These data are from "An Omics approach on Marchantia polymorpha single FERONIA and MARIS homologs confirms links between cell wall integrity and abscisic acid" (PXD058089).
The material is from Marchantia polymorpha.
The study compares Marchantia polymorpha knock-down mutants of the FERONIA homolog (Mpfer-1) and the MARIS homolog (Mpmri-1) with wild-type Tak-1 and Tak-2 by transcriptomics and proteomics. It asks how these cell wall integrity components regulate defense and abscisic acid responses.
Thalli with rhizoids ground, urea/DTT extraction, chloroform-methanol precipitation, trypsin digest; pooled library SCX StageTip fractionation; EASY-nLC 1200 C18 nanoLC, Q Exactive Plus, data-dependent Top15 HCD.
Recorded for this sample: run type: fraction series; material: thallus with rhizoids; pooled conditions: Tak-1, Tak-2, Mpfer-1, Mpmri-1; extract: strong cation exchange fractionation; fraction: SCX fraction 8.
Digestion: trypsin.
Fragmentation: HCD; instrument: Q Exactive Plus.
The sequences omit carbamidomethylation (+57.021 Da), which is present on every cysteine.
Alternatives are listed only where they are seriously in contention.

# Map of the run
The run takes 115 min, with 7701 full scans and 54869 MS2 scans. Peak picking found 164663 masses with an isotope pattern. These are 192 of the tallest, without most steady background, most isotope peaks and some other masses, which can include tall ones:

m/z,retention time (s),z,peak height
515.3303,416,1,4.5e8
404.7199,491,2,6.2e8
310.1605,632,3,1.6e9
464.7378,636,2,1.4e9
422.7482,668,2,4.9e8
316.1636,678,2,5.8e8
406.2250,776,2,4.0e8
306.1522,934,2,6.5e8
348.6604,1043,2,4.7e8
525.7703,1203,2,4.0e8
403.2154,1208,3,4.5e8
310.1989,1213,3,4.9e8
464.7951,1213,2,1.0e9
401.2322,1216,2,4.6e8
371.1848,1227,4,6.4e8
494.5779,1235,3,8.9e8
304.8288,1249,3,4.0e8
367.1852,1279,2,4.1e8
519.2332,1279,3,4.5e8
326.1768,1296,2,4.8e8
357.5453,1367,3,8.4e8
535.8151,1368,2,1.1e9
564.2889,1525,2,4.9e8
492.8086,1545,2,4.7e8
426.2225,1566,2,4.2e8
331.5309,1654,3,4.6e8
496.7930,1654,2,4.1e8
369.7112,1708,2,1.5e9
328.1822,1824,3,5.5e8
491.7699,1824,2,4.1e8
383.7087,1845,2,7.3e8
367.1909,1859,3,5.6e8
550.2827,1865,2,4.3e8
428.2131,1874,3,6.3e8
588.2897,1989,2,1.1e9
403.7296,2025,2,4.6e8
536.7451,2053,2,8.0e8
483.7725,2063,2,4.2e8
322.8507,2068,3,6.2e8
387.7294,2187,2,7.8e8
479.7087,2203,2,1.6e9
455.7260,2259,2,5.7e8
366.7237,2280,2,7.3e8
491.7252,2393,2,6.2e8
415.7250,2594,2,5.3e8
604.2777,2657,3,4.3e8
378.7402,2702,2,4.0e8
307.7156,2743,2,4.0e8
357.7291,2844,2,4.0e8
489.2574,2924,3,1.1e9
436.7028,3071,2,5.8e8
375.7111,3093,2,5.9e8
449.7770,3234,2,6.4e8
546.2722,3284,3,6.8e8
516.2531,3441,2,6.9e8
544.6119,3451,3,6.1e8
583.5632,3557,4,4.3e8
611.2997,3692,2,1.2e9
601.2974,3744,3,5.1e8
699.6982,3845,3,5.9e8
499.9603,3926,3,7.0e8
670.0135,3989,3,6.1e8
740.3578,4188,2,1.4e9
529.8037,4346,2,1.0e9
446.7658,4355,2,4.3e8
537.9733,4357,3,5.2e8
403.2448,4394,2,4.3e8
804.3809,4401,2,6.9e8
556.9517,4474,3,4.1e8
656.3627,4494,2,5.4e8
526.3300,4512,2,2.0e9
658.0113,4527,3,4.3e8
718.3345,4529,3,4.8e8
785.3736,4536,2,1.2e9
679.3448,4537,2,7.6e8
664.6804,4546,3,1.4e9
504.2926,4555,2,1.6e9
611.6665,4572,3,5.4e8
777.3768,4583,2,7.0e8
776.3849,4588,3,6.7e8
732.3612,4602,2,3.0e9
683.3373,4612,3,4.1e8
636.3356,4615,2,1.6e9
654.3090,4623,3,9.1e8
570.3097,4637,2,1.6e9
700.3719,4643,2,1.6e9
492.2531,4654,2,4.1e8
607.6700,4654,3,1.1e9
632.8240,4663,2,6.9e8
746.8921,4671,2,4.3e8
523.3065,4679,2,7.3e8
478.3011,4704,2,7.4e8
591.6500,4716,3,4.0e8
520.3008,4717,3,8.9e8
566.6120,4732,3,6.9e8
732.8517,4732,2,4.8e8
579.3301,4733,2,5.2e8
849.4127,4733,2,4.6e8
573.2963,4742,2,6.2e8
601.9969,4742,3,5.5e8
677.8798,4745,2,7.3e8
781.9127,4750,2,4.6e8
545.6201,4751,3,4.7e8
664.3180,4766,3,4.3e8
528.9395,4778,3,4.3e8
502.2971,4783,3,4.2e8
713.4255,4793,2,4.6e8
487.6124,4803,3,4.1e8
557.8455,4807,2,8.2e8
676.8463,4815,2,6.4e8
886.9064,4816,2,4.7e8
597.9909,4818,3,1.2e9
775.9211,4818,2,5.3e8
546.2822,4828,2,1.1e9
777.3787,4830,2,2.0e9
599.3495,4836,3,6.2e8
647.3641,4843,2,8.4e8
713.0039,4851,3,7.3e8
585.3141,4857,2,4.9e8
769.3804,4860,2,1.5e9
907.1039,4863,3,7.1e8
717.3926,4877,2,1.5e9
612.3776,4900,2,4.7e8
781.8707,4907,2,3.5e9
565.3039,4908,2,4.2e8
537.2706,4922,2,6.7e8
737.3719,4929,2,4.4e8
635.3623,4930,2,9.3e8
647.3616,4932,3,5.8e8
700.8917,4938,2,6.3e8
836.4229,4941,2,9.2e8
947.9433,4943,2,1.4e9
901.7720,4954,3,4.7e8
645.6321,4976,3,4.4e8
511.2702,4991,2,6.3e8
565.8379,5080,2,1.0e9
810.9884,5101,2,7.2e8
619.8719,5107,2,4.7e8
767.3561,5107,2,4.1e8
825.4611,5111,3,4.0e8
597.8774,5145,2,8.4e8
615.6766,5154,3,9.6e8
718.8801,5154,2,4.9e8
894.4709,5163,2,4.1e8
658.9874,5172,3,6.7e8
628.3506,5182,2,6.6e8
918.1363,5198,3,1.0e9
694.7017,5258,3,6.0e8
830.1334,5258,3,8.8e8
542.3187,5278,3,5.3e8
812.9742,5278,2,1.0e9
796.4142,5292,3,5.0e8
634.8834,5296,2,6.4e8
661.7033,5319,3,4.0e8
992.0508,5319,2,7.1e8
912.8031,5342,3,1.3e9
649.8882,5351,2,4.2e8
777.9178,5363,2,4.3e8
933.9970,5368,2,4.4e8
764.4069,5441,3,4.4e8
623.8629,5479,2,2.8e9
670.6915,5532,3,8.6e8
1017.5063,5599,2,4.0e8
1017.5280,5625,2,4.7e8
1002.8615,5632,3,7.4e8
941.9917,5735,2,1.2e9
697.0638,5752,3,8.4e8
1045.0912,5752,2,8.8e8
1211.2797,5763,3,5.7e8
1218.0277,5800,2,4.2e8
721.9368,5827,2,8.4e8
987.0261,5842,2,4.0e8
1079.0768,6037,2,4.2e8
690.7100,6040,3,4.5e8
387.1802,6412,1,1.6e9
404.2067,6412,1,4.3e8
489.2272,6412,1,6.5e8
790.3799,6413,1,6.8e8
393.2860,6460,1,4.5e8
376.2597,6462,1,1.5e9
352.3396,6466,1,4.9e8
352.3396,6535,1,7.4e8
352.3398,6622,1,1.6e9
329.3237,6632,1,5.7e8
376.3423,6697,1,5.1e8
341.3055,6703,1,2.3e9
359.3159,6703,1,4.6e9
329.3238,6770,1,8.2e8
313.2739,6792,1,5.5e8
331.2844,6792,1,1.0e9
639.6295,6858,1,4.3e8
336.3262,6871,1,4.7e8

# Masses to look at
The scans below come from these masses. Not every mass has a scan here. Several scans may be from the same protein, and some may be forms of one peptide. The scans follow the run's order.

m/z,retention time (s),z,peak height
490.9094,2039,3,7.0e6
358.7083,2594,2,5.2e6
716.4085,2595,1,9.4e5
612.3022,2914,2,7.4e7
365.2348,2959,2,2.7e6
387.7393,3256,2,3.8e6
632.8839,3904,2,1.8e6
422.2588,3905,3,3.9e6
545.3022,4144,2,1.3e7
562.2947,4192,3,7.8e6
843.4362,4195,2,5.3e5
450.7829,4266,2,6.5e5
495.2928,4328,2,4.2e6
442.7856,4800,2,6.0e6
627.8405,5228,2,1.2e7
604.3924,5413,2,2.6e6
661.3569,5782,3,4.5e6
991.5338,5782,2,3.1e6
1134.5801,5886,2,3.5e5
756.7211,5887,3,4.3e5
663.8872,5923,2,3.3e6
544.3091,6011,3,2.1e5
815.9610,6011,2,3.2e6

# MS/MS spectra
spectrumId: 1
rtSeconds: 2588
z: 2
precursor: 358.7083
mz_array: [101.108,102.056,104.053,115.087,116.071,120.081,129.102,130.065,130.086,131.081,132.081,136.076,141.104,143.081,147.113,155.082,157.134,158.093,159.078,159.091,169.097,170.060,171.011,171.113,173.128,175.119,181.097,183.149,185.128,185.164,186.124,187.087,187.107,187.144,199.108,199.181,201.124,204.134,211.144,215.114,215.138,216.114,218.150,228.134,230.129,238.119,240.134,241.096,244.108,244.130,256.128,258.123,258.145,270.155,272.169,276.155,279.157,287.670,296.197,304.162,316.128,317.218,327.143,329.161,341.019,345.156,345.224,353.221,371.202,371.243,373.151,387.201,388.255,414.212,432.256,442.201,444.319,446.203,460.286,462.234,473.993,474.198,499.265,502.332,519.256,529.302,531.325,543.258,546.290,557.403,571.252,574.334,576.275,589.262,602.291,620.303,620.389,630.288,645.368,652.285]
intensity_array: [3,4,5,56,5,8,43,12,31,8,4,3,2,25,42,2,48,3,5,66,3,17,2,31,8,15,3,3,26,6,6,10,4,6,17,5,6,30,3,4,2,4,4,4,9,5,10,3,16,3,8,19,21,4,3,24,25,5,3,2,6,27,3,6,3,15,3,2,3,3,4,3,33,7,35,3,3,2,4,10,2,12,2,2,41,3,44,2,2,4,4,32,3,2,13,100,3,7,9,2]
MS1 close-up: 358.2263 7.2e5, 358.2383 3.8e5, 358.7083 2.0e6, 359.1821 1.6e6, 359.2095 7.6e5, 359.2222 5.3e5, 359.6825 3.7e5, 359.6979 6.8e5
Annotation:
147.113	y1 +K
204.134	y2 +G
317.218	y3 +L
388.255	y4 +A
574.334	y5 +W
287.670	y5++
645.368	y6 +A
143.081	b2 +AA
329.161	b3 +W
129.102	y1-H2O
130.086	y1-NH3
186.124	y2-H2O
187.107	y2-NH3
279.157	y5-NH3++
115.087	a2
101.108	immonium K
159.091	immonium W
Top hit: AAWALGK
Confidence: very strong, 99%
Not ruled out: n/a

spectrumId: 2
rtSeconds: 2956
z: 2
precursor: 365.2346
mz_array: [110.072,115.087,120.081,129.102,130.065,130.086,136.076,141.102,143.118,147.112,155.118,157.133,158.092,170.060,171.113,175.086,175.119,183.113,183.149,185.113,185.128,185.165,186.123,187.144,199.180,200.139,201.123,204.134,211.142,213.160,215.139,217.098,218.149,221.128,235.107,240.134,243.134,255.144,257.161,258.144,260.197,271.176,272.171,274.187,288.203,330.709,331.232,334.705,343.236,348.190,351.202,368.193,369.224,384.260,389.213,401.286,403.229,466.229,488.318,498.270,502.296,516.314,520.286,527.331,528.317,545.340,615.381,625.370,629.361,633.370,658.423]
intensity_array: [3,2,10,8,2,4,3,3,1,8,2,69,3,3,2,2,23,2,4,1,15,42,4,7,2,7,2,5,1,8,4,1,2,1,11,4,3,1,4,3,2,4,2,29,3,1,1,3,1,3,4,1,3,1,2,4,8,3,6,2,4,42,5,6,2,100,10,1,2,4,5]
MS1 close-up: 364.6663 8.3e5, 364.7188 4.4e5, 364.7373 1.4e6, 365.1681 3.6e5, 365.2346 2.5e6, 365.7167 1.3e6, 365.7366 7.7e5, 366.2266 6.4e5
Annotation:
175.119	y1 +R
288.203	y2 +I
401.286	y3 +L
488.318	y4 +S
545.340	y5 +G
658.423	y6 +L
185.128	b2 +AL
158.092	y1-NH3
271.176	y2-NH3
384.260	y3-NH3
527.331	y5-H2O
528.317	y5-NH3
157.133	a2
143.118	int(LG-CO)
171.113	int(LG)
183.113	int(SL-H2O)
201.123	int(SL)
240.134	int(LGS-H2O)
258.144	int(LGS)
Top hit: ALGSLIR
Confidence: strong, 95%
Not ruled out: n/a

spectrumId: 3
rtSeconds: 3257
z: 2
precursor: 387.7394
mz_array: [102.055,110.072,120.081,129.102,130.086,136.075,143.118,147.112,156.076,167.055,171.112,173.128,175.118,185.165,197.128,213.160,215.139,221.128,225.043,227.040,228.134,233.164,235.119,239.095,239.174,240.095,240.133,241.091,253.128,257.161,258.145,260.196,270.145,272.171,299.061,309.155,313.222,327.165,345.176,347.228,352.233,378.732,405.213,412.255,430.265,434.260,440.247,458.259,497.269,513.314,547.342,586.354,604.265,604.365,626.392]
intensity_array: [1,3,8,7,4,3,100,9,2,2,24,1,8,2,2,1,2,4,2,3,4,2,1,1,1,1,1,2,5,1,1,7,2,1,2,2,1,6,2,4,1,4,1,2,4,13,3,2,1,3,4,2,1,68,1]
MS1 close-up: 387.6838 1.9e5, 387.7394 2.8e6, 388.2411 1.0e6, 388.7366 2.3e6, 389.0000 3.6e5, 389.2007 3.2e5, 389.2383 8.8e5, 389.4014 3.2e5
Annotation:
147.112	y1 +K
260.196	y2 +L
347.228	y3 +S
434.260	y4 +S
547.342	y5 +L
604.365	y6 +G
171.112	b2 +GL
228.134	b3 +G
129.102	y1-H2O
130.086	y1-NH3
586.354	y6-H2O
497.269	b6-H2O
143.118	a2
378.732	prec-H2O++
240.133	int(GLS-H2O)
258.145	int(GLS)
345.176	int(GLSS)
Top hit: GLGLSSLK
Confidence: very strong, 99%
Not ruled out: n/a

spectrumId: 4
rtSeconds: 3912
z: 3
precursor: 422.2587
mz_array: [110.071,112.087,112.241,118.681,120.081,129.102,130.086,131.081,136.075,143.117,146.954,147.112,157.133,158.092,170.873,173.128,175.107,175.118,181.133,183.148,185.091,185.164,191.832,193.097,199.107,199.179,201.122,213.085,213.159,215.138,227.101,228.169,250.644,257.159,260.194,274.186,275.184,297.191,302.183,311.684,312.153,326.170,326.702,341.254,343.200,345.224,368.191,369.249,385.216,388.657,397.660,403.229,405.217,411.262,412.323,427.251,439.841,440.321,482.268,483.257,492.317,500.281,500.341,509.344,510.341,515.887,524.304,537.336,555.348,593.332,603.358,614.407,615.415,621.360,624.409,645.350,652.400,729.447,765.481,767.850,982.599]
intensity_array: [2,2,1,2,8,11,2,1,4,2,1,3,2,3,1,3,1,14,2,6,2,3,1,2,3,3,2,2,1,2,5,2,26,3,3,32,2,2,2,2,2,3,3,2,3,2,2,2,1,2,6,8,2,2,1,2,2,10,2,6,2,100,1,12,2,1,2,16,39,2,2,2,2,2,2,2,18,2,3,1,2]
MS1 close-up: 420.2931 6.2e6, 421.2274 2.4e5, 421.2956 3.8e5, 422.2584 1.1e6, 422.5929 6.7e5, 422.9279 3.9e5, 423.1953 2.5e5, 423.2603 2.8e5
Annotation:
175.118	y1 +R
274.186	y2 +V
403.229	y3 +E
500.281	y4 +P
250.644	y4++
228.169	b2 +KV
341.254	b3 +L
440.321	b4 +V
555.348	b5 +D
652.400	b6 +P
326.702	b6++
765.481	b7 +I
158.092	y1-NH3
257.159	y2-NH3
385.216	y3-H2O
482.268	y4-H2O
483.257	y4-NH3
537.336	b5-H2O
624.409	a6
185.091	int(DP-CO)
185.164	int(VL-CO)
199.107	int(PE-CO)
213.085	int(DP)
213.159	int(VL)
227.101	int(PE)
312.153	int(VDP)
326.170	int(DPI)
427.251	int(VLVD)
112.087	immonium R-NH3
Top hit: KVLVDPIPEVR
Confidence: very strong, 99%
Not ruled out: n/a

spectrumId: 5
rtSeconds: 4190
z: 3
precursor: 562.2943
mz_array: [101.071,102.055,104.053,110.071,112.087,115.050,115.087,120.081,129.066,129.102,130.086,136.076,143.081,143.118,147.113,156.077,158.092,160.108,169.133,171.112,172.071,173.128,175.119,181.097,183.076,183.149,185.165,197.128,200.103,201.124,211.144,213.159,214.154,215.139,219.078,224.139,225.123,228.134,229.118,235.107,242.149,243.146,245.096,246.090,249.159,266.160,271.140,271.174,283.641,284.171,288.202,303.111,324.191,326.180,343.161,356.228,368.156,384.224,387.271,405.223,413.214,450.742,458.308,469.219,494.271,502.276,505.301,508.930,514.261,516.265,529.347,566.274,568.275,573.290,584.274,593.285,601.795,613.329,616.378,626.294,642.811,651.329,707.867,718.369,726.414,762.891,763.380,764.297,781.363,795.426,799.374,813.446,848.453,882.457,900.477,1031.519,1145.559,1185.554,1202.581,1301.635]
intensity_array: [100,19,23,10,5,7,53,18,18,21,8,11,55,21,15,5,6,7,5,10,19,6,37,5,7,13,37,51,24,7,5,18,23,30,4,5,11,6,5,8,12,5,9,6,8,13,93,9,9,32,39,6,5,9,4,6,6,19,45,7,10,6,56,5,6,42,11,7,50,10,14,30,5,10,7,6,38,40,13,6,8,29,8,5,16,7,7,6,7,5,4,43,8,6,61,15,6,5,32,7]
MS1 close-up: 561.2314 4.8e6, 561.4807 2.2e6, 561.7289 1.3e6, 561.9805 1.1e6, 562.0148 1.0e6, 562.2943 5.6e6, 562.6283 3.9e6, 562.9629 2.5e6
Annotation:
147.113	y1 +K
284.171	y2 +H
413.214	y3 +E
514.261	y4 +T
613.329	y5 +V
726.414	y6 +L
813.446	y7 +S
900.477	y8 +S
450.742	y8++
1031.519	y9 +M
516.265	y9++
1145.559	y10 +N
1202.581	y11 +G
601.795	y11++
651.329	y12++ +V
707.867	y13++ +I
143.081	b2 +AA
271.140	b3 +Q
384.224	b4 +I
129.102	y1-H2O
130.086	y1-NH3
266.160	y2-H2O
1185.554	y11-NH3
593.285	y11-NH3++
642.811	y12-NH3++
762.891	y14-H2O++
763.380	y14-NH3++
115.087	a2
243.146	a3
356.228	a4
172.071	int(GN)
173.128	int(SL-CO)
185.165	int(IV-CO)
200.103	int(AQ)
201.124	int(SL)
213.159	int(IV)
214.154	int(QI-CO)
219.078	int(MS)
242.149	int(QI)
246.090	int(NM)
303.111	int(GNM)
368.156	int(TEH)
101.071	immonium Q
102.055	immonium E
104.053	immonium M
110.071	immonium H
Top hit: AAQIVGNMSSLVTEHK
Confidence: very strong, 99%
Not ruled out: n/a

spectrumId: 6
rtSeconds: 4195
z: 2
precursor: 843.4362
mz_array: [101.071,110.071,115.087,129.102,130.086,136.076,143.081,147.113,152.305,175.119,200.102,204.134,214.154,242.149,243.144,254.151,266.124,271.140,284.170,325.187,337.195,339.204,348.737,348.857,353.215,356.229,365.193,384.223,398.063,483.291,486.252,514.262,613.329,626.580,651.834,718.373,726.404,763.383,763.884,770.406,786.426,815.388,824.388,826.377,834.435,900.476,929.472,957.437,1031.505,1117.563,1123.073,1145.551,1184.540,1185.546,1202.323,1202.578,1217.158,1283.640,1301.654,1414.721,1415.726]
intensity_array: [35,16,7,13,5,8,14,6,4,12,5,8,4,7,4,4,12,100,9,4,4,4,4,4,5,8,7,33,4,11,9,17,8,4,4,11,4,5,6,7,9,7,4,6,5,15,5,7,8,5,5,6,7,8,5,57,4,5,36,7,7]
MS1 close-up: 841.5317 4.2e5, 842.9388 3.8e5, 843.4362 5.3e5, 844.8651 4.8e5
Annotation:
147.113	y1 +K
284.170	y2 +H
514.262	y4 +TE
613.329	y5 +V
726.404	y6 +L
900.476	y8 +SS
1031.505	y9 +M
1145.551	y10 +N
1202.578	y11 +G
1301.654	y12 +V
1414.721	y13 +I
143.081	b2 +AA
271.140	b3 +Q
384.223	b4 +I
483.291	b5 +V
129.102	y1-H2O
130.086	y1-NH3
1185.546	y11-NH3
1283.640	y12-H2O
763.383	y14-NH3++
115.087	a2
243.144	a3
356.229	a4
200.102	int(AQ)
214.154	int(QI-CO)
242.149	int(QI)
101.071	immonium Q
110.071	immonium H
763.884	y14-NH3++ iso1
1415.726	y13 iso1
Top hit: AAQIVGNMSSLVTEHK with an M+1 precursor
Confidence: very strong, 99%
Not ruled out: n/a

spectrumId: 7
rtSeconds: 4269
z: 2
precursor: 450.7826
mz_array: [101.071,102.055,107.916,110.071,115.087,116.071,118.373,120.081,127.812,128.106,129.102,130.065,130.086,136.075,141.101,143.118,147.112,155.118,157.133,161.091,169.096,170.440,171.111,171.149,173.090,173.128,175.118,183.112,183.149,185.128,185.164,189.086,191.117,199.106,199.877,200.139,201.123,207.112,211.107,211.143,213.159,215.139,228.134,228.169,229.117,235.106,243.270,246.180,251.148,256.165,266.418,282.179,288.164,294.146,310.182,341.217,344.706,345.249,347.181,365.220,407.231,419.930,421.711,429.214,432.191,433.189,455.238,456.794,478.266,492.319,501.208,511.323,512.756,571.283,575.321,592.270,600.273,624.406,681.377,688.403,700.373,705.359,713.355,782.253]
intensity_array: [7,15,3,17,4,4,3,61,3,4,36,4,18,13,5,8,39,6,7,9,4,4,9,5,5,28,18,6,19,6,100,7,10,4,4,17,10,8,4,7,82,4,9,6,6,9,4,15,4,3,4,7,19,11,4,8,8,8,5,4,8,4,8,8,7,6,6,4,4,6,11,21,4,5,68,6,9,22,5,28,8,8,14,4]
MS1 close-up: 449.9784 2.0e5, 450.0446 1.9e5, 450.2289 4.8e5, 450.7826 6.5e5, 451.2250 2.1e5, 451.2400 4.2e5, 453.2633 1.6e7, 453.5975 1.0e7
Annotation:
147.112	y1 +K
294.146	y2 +M(+15.99)
407.231	y3 +L
478.266	y4 +A
575.321	y5 +P
288.164	y5++
688.403	y6 +L
344.706	y6++
213.159	b2 +LV
129.102	y1-H2O
130.086	y1-NH3
511.323	y5-CH4SO
256.165	y5-CH4SO++
624.406	y6-CH4SO
185.164	a2
282.179	int(LPA)
429.214	int(PALM(+15.99))
Top hit: LVLPALM(+15.99)K
Confidence: very strong, 99%
Not ruled out: n/a

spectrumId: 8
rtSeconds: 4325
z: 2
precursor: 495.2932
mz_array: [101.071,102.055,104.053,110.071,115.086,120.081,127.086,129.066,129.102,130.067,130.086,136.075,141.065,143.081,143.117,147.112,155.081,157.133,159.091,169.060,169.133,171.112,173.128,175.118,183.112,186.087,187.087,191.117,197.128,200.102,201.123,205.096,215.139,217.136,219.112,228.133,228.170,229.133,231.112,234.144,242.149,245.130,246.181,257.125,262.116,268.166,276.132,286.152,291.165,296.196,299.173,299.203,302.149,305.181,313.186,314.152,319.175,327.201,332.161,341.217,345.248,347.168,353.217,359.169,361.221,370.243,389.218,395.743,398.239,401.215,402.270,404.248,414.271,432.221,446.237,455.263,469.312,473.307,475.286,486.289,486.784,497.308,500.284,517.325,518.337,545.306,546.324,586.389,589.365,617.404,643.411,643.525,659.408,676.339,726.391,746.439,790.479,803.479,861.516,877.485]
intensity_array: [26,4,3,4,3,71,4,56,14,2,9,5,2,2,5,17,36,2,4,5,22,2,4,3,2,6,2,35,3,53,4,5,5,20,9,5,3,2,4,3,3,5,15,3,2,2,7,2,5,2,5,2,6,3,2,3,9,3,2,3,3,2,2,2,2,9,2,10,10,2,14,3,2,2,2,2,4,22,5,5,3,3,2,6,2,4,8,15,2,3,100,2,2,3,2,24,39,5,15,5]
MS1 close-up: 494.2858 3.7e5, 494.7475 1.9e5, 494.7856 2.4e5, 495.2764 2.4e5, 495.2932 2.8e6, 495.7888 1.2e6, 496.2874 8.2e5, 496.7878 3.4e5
Annotation:
147.112	y1 +K
246.181	y2 +V
345.248	y3 +V
402.270	y4 +G
473.307	y5 +A
586.389	y6 +L
643.411	y7 +G
790.479	y8 +F
395.743	y8++
861.516	y9 +A
129.066	b2 +GA
200.102	b3 +A
347.168	b4 +F
129.102	y1-H2O
130.086	y1-NH3
228.170	y2-H2O
726.391	b9-H2O
101.071	a2
319.175	a4
486.289	prec-H2O++
115.086	int(AA-CO)
143.081	int(AA)
143.117	int(GL-CO)
171.112	int(GL)
191.117	int(AF-CO)
205.096	int(FG)
219.112	int(AF)
228.133	int(AGV)
242.149	int(GLA)
276.132	int(AFG)
299.173	int(GLAG)
327.201	int(AGVV)
341.217	int(LAGV)
389.218	int(AFGL)
120.081	immonium F
130.067	b2 iso1
Top hit: GAAFGLAGVVK
Confidence: very strong, 99%
Not ruled out: n/a
Likely co-fragmented peptide: LMSLAGLASK (2+, m/z 495.79): y2 234.144, b2 245.130, y3 305.181, b3 332.161, y5 475.286, y6 546.324, y7 659.408, y8 746.439

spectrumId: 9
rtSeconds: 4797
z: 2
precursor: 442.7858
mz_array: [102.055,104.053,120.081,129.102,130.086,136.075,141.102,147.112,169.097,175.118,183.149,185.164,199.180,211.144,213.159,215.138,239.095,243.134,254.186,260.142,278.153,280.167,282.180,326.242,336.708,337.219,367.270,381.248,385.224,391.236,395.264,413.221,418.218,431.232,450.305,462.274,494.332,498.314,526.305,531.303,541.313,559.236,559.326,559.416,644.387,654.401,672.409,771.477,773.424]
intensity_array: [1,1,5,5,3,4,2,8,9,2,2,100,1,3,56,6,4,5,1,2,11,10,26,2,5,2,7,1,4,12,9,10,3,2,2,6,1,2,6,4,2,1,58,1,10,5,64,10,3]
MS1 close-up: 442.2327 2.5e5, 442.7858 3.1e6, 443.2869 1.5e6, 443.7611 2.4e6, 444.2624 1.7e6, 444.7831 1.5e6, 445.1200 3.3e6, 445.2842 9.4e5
Against scan 7, the neutral mass is about 15.99 Da lighter. Recurring here: that scan's b2 and y1. Shifted by that mass, divided by the ion's charge: that scan's y2 to 278.153, y3 to 391.236, y4 to 462.274, y5 to 559.326, y5++ to 280.167.
Annotation:
147.112	y1 +K
278.153	y2 +M
391.236	y3 +L
462.274	y4 +A
559.326	y5 +P
280.167	y5++
672.409	y6 +L
336.708	y6++
771.477	y7 +V
213.159	b2 +LV
326.242	b3 +L
494.332	b5 +PA
129.102	y1-H2O
130.086	y1-NH3
260.142	y2-H2O
185.164	a2
141.102	int(PA-CO)
169.097	int(PA)
183.149	int(LP-CO)
211.144	int(LP)
282.180	int(LPA)
381.248	int(VLPA)
395.264	int(LPAL)
413.221	int(PALM)
104.053	immonium M
Top hit: LVLPALMK
Confidence: very strong, 99%
Not ruled out: n/a
Likely co-fragmented peptide: LEILGWR (2+, m/z 443.76): y1 175.118, b2 243.134, y3 418.218, y4 531.303, y5 644.387, y6 773.424

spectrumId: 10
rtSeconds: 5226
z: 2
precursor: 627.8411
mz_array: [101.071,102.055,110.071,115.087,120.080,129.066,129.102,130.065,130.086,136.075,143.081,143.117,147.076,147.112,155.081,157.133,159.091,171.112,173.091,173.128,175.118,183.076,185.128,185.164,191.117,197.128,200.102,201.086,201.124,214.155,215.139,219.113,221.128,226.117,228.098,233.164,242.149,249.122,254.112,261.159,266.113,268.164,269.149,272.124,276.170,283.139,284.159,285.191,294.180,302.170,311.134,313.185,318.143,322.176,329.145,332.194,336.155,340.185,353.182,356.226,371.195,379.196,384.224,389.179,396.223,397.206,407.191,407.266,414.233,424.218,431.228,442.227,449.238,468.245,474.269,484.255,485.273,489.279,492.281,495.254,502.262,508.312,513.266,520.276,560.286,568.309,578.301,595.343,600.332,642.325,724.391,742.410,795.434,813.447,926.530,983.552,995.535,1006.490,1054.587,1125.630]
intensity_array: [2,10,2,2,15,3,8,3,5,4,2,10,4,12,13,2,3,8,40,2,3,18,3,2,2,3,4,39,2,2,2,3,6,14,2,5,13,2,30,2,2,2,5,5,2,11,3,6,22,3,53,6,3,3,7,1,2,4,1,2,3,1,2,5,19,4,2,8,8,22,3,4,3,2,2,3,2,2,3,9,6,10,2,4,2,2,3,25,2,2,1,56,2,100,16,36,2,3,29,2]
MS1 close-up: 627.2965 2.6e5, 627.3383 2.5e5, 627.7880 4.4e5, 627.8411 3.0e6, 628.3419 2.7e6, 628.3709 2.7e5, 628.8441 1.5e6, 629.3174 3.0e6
Annotation:
147.112	y1 +K
294.180	y2 +F
407.266	y3 +L
508.312	y4 +T
595.343	y5 +S
742.410	y6 +F
813.447	y7 +A
926.530	y8 +L
983.552	y9 +G
492.281	y9++
1054.587	y10 +A
1125.630	y11 +A
201.086	b2 +EA
272.124	b3 +A
329.145	b4 +G
442.227	b5 +L
513.266	b6 +A
129.102	y1-H2O
130.086	y1-NH3
276.170	y2-H2O
795.434	y7-H2O
183.076	b2-H2O
254.112	b3-H2O
311.134	b4-H2O
424.218	b5-H2O
495.254	b6-H2O
642.325	b7-H2O
102.055	a1
173.091	a2
414.233	a5
485.273	a6
101.071	int(AG-CO)
115.087	int(AA-CO)
129.066	int(AG)
143.081	int(AA)
143.117	int(GL-CO)
157.133	int(LA-CO)
171.112	int(GL)
185.128	int(LA)
191.117	int(AF-CO)
197.128	int(TL-H2O)
200.102	int(AAG)
215.139	int(TL)
219.113	int(AF)
233.164	int(LF-CO)
242.149	int(AGL)
261.159	int(LF)
284.159	int(STL-H2O)
302.170	int(STL)
313.185	int(AAGL)
318.143	int(FST-H2O)
332.194	int(LAF)
336.155	int(FST)
407.191	int(AFST)
449.238	int(FSTL)
120.080	immonium F
Top hit: EAAGLAFSTLFK
Confidence: very strong, 99%
Not ruled out: n/a

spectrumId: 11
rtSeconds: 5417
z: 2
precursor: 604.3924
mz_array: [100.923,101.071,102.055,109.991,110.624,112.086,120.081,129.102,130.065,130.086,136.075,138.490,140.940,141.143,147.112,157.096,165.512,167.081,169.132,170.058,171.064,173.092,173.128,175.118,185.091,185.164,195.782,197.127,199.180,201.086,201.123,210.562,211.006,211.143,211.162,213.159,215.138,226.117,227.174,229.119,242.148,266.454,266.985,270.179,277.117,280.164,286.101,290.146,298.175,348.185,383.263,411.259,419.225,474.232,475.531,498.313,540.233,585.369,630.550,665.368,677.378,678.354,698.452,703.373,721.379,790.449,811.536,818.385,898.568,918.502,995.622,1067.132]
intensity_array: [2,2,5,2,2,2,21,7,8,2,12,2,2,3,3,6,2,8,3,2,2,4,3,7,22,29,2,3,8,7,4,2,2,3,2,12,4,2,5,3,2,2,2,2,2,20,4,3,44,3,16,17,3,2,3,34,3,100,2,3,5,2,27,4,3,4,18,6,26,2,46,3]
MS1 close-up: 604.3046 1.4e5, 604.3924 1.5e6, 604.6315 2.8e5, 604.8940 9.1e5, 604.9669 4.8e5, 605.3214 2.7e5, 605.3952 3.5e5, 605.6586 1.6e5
Annotation:
175.118	y1 +R
585.369	y5
698.452	y6 +I
811.536	y7 +I
898.568	y8 +S
995.622	y9 +P
498.313	y9++
213.159	b2 +VL
185.164	a2
157.096	int(PS-CO)
167.081	int(PS-H2O)
173.128	int(SI-CO)
185.091	int(PS)
199.180	int(II-CO)
201.123	int(SI)
211.143	int(LP)
227.174	int(II)
280.164	int(LPS-H2O)
298.175	int(LPS)
411.259	int(LPSI)
112.086	immonium R-NH3
Top hit: VLPSIIPILSR
Confidence: strong, 95%
Not ruled out: n/a

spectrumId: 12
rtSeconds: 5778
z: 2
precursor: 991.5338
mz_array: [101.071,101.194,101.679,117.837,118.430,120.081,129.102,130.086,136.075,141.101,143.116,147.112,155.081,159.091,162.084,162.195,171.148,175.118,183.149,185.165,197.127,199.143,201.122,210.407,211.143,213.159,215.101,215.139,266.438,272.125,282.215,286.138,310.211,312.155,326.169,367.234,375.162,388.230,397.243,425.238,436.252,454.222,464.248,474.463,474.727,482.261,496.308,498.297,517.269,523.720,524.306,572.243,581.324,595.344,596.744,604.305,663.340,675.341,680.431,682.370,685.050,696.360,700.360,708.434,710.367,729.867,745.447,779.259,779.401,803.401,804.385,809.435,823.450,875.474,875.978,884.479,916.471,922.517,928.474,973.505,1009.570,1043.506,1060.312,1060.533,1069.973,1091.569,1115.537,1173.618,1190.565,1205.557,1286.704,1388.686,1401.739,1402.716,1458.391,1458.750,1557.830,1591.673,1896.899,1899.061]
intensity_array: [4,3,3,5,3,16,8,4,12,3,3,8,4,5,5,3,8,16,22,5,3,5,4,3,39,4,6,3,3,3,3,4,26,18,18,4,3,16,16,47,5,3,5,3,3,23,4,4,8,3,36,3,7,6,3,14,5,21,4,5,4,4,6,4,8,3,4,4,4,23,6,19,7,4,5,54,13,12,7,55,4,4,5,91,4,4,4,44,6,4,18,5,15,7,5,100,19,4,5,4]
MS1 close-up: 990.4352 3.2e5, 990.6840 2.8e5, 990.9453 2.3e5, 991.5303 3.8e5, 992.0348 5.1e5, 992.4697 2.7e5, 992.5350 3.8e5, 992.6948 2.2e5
Annotation:
175.118	y1 +R
388.230	y4 +GGV
517.269	y5 +E
604.305	y6 +S
675.341	y7 +A
803.401	y8 +Q
916.471	y9 +L
973.505	y10 +G
1060.533	y11 +S
1173.618	y12 +L
1286.704	y13 +L
1401.739	y14 +D
1458.750	y15 +G
729.867	y15++
1557.830	y16 +V
779.401	y16++
884.479	y18++ +PL
215.101	b2 +VD
312.155	b3 +P
425.238	b4 +L
524.306	b5 +V
581.324	b6 +G
696.360	b7 +D
809.435	b8 +L
922.517	b9 +L
1009.570	b10 +S
1043.506	y11-NH3
875.474	y18-H2O++
875.978	y18-NH3++
397.243	a4
496.308	a5
183.149	int(PL-CO)
185.165	int(LV-CO)
201.122	int(LS)
211.143	int(PL)
213.159	int(LV)
272.125	int(VGD)
286.138	int(GDL)
310.211	int(PLV)
326.169	int(DPL)
367.234	int(PLVG)
482.261	int(PLVGD)
595.344	int(PLVGDL)
101.071	immonium Q
Top hit: VDPLVGDLLSGLQASEGGVR
Confidence: very strong, 99%
Not ruled out: n/a

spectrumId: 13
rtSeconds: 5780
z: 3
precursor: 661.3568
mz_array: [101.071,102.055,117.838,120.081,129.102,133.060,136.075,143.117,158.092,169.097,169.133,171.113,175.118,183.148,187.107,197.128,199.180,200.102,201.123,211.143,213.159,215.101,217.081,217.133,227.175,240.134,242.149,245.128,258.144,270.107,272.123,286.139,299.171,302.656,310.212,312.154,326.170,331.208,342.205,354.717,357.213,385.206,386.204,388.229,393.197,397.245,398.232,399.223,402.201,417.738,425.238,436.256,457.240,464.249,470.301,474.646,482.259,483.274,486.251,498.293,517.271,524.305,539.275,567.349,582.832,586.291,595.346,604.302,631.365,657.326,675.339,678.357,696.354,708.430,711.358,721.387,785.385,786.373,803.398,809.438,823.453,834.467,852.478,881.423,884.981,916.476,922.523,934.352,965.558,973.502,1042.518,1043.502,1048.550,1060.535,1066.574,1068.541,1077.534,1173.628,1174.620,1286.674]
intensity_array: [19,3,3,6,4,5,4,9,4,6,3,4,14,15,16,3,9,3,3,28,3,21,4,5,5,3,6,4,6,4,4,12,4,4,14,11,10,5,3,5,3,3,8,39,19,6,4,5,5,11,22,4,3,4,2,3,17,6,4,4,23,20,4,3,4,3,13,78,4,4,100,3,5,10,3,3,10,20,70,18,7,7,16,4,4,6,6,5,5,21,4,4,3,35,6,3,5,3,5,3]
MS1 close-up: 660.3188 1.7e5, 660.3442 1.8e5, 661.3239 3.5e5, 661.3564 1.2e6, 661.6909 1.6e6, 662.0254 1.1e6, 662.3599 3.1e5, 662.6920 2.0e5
Same neutral mass as scan 12, at another charge and at about the same time. Shared peaks include scan 12's y5, y6, y7, y8, y9, y10, y11 and y12.
Annotation:
175.118	y1 +R
331.208	y3 +GV
388.229	y4 +G
517.271	y5 +E
604.302	y6 +S
302.656	y6++
675.339	y7 +A
803.398	y8 +Q
402.201	y8++
916.476	y9 +L
973.502	y10 +G
1060.535	y11 +S
1173.628	y12 +L
215.101	b2 +VD
312.154	b3 +P
425.238	b4 +L
524.305	b5 +V
696.354	b7 +GD
809.438	b8 +L
922.523	b9 +L
1066.574	b11 +SG
158.092	y1-NH3
586.291	y6-H2O
657.326	y7-H2O
785.385	y8-H2O
786.373	y8-NH3
393.197	y8-H2O++
1042.518	y11-H2O
1043.502	y11-NH3
187.107	a2
397.245	a4
143.117	int(GL-CO)
171.113	int(GL)
183.148	int(PL-CO)
199.180	int(LL-CO)
200.102	int(QA)
201.123	int(LS)
211.143	int(PL)
213.159	int(LV)
217.081	int(SE)
227.175	int(LL)
240.134	int(LSG-H2O)
242.149	int(LQ)
258.144	int(LSG)
272.123	int(VGD)
286.139	int(GDL)
299.171	int(GLQ)
310.212	int(PLV)
326.170	int(DPL)
385.206	int(LVGD)
386.204	int(SGLQ)
399.223	int(GDLL)
482.259	int(PLVGD)
595.346	int(PLVGDL)
101.071	immonium Q
102.055	immonium E
Top hit: VDPLVGDLLSGLQASEGGVR
Confidence: very strong, 99%
Not ruled out: n/a

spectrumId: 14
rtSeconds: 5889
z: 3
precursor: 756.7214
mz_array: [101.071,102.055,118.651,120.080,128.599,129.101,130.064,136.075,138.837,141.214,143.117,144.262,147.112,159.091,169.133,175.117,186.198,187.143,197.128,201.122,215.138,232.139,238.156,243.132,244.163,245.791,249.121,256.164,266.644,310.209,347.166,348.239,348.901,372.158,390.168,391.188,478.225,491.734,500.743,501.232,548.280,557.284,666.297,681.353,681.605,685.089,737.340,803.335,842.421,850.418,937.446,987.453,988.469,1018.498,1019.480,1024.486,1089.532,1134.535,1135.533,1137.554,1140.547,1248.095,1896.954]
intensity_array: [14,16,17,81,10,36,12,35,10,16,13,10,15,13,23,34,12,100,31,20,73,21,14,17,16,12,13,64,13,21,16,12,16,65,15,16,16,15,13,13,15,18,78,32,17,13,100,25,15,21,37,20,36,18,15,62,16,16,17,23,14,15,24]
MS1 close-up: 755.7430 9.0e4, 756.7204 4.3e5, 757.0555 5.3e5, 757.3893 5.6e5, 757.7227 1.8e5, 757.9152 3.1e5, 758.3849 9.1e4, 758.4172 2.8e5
Annotation:
175.117	y1 +R
391.188	y3 +SE
478.225	y4 +S
666.297	y6 +ST
737.340	y7 +A
850.418	y8 +L
937.446	y9 +S
1024.486	y10 +S
1137.554	y11 +I
243.132	b2 +EI
390.168	b3 +M(+15.99)
1018.498	b9
372.158	b3-H2O
681.353	b6-H2O
102.055	a1
215.138	a2
310.209	int(PVL)
Top hit: EIM(+15.99)PVLMSTLISSLASTSSER
Confidence: very strong, 99%
Not ruled out: n/a

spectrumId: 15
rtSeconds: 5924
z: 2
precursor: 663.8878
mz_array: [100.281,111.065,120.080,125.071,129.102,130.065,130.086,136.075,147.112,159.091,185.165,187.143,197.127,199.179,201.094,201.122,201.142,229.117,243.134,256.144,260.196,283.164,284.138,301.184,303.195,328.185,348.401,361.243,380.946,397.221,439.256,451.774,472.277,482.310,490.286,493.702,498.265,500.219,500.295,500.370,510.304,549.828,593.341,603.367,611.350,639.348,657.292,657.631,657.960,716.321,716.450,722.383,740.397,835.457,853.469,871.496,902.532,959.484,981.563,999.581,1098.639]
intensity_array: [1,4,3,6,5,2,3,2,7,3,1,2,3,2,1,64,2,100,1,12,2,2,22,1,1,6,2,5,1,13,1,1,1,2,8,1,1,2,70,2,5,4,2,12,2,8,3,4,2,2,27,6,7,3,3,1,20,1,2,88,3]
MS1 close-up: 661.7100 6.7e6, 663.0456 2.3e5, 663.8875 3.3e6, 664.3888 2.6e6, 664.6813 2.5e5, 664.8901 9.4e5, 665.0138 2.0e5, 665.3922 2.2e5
Annotation:
147.112	y1 +K
260.196	y2 +L
361.243	y3 +T
490.286	y4 +E
603.367	y5 +L
716.450	y6 +L
902.532	y7 +W
999.581	y8 +P
500.295	y8++
549.828	y9++ +V
229.117	b2 +DL
328.185	b3 +V
129.102	y1-H2O
130.086	y1-NH3
472.277	y4-H2O
981.563	y8-H2O
201.122	a2
197.127	int(VP)
243.134	int(LE)
256.144	int(PW-CO)
284.138	int(PW)
397.221	int(PWL)
510.304	int(PWLL)
639.348	int(PWLLE)
740.397	int(PWLLET)
159.091	immonium W
Top hit: DLVPWLLETLK
Confidence: very strong, 99%
Not ruled out: n/a

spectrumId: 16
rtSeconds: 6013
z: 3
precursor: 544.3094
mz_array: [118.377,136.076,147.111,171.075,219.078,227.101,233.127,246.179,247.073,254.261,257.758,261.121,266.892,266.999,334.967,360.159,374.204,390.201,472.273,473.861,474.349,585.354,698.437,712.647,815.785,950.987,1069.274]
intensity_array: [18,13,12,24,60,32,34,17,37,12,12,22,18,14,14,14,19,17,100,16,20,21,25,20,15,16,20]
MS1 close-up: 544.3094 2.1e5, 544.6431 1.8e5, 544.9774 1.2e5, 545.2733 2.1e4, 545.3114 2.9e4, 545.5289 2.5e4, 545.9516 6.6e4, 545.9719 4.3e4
Annotation:
147.111	y1 +K
246.179	y2 +V
472.273	y4 +PE
585.354	y5 +L
698.437	y6 +L
247.073	b2 +DM
360.159	b3 +L
219.078	a2
227.101	int(PE)
233.127	int(PY-CO)
261.121	int(PY)
374.204	int(LPY)
136.076	immonium Y
Top hit: DMLPYLSLLLPEVK
Confidence: very strong, 99%
Not ruled out: n/a

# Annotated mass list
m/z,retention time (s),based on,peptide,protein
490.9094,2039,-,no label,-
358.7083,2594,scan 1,AAWALGK,TOG domain-containing protein (A0AAF6BR48)
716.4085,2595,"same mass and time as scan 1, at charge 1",AAWALGK,TOG domain-containing protein (A0AAF6BR48)
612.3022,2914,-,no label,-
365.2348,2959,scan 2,ALGSLIR,TOG domain-containing protein (A0AAF6BR48)
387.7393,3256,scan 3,GLGLSSLK,TOG domain-containing protein (A0AAF6BR48)
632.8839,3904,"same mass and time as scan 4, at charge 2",KVLVDPIPEVR,TOG domain-containing protein (A0AAF6BR48)
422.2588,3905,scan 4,KVLVDPIPEVR,TOG domain-containing protein (A0AAF6BR48)
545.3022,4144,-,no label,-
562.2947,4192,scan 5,AAQIVGNMSSLVTEHK,TOG domain-containing protein (A0AAF6BR48)
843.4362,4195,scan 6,AAQIVGNMSSLVTEHK with an M+1 precursor,TOG domain-containing protein (A0AAF6BR48)
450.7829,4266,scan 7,LVLPALM(+15.99)K,TOG domain-containing protein (A0AAF6BR48)
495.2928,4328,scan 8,GAAFGLAGVVK,TOG domain-containing protein (A0AAF6BR48)
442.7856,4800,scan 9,LVLPALMK,TOG domain-containing protein (A0AAF6BR48)
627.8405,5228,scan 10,EAAGLAFSTLFK,TOG domain-containing protein (A0AAF6BR48)
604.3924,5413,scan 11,VLPSIIPILSR,TOG domain-containing protein (A0AAF6BR48)
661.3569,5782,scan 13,VDPLVGDLLSGLQASEGGVR,TOG domain-containing protein (A0AAF6BR48)
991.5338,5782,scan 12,VDPLVGDLLSGLQASEGGVR,TOG domain-containing protein (A0AAF6BR48)
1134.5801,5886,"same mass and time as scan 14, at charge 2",EIM(+15.99)PVLMSTLISSLASTSSER,TOG domain-containing protein (A0AAF6BR48)
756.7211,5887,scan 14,EIM(+15.99)PVLMSTLISSLASTSSER,TOG domain-containing protein (A0AAF6BR48)
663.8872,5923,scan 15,DLVPWLLETLK,TOG domain-containing protein (A0AAF6BR48)
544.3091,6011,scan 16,DMLPYLSLLLPEVK,TOG domain-containing protein (A0AAF6BR48)
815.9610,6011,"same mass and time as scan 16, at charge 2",DMLPYLSLLLPEVK,TOG domain-containing protein (A0AAF6BR48)

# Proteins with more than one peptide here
- Scans 1, 2, 3, 4, 5, 6, 7, 8, 9, 10, 11, 12, 13, 14, 15 and 16: 13 peptides of TOG domain-containing protein (Mp_6g12110, A0AAF6BR48). These scans cover residues 1363-1381, 1464-1471, 1602-1642, 1648-1654, 1663-1673, 1887-1907, 1926-1936, 1989-2000, 2338-2344 and 2352-2371 of its 2631 residues.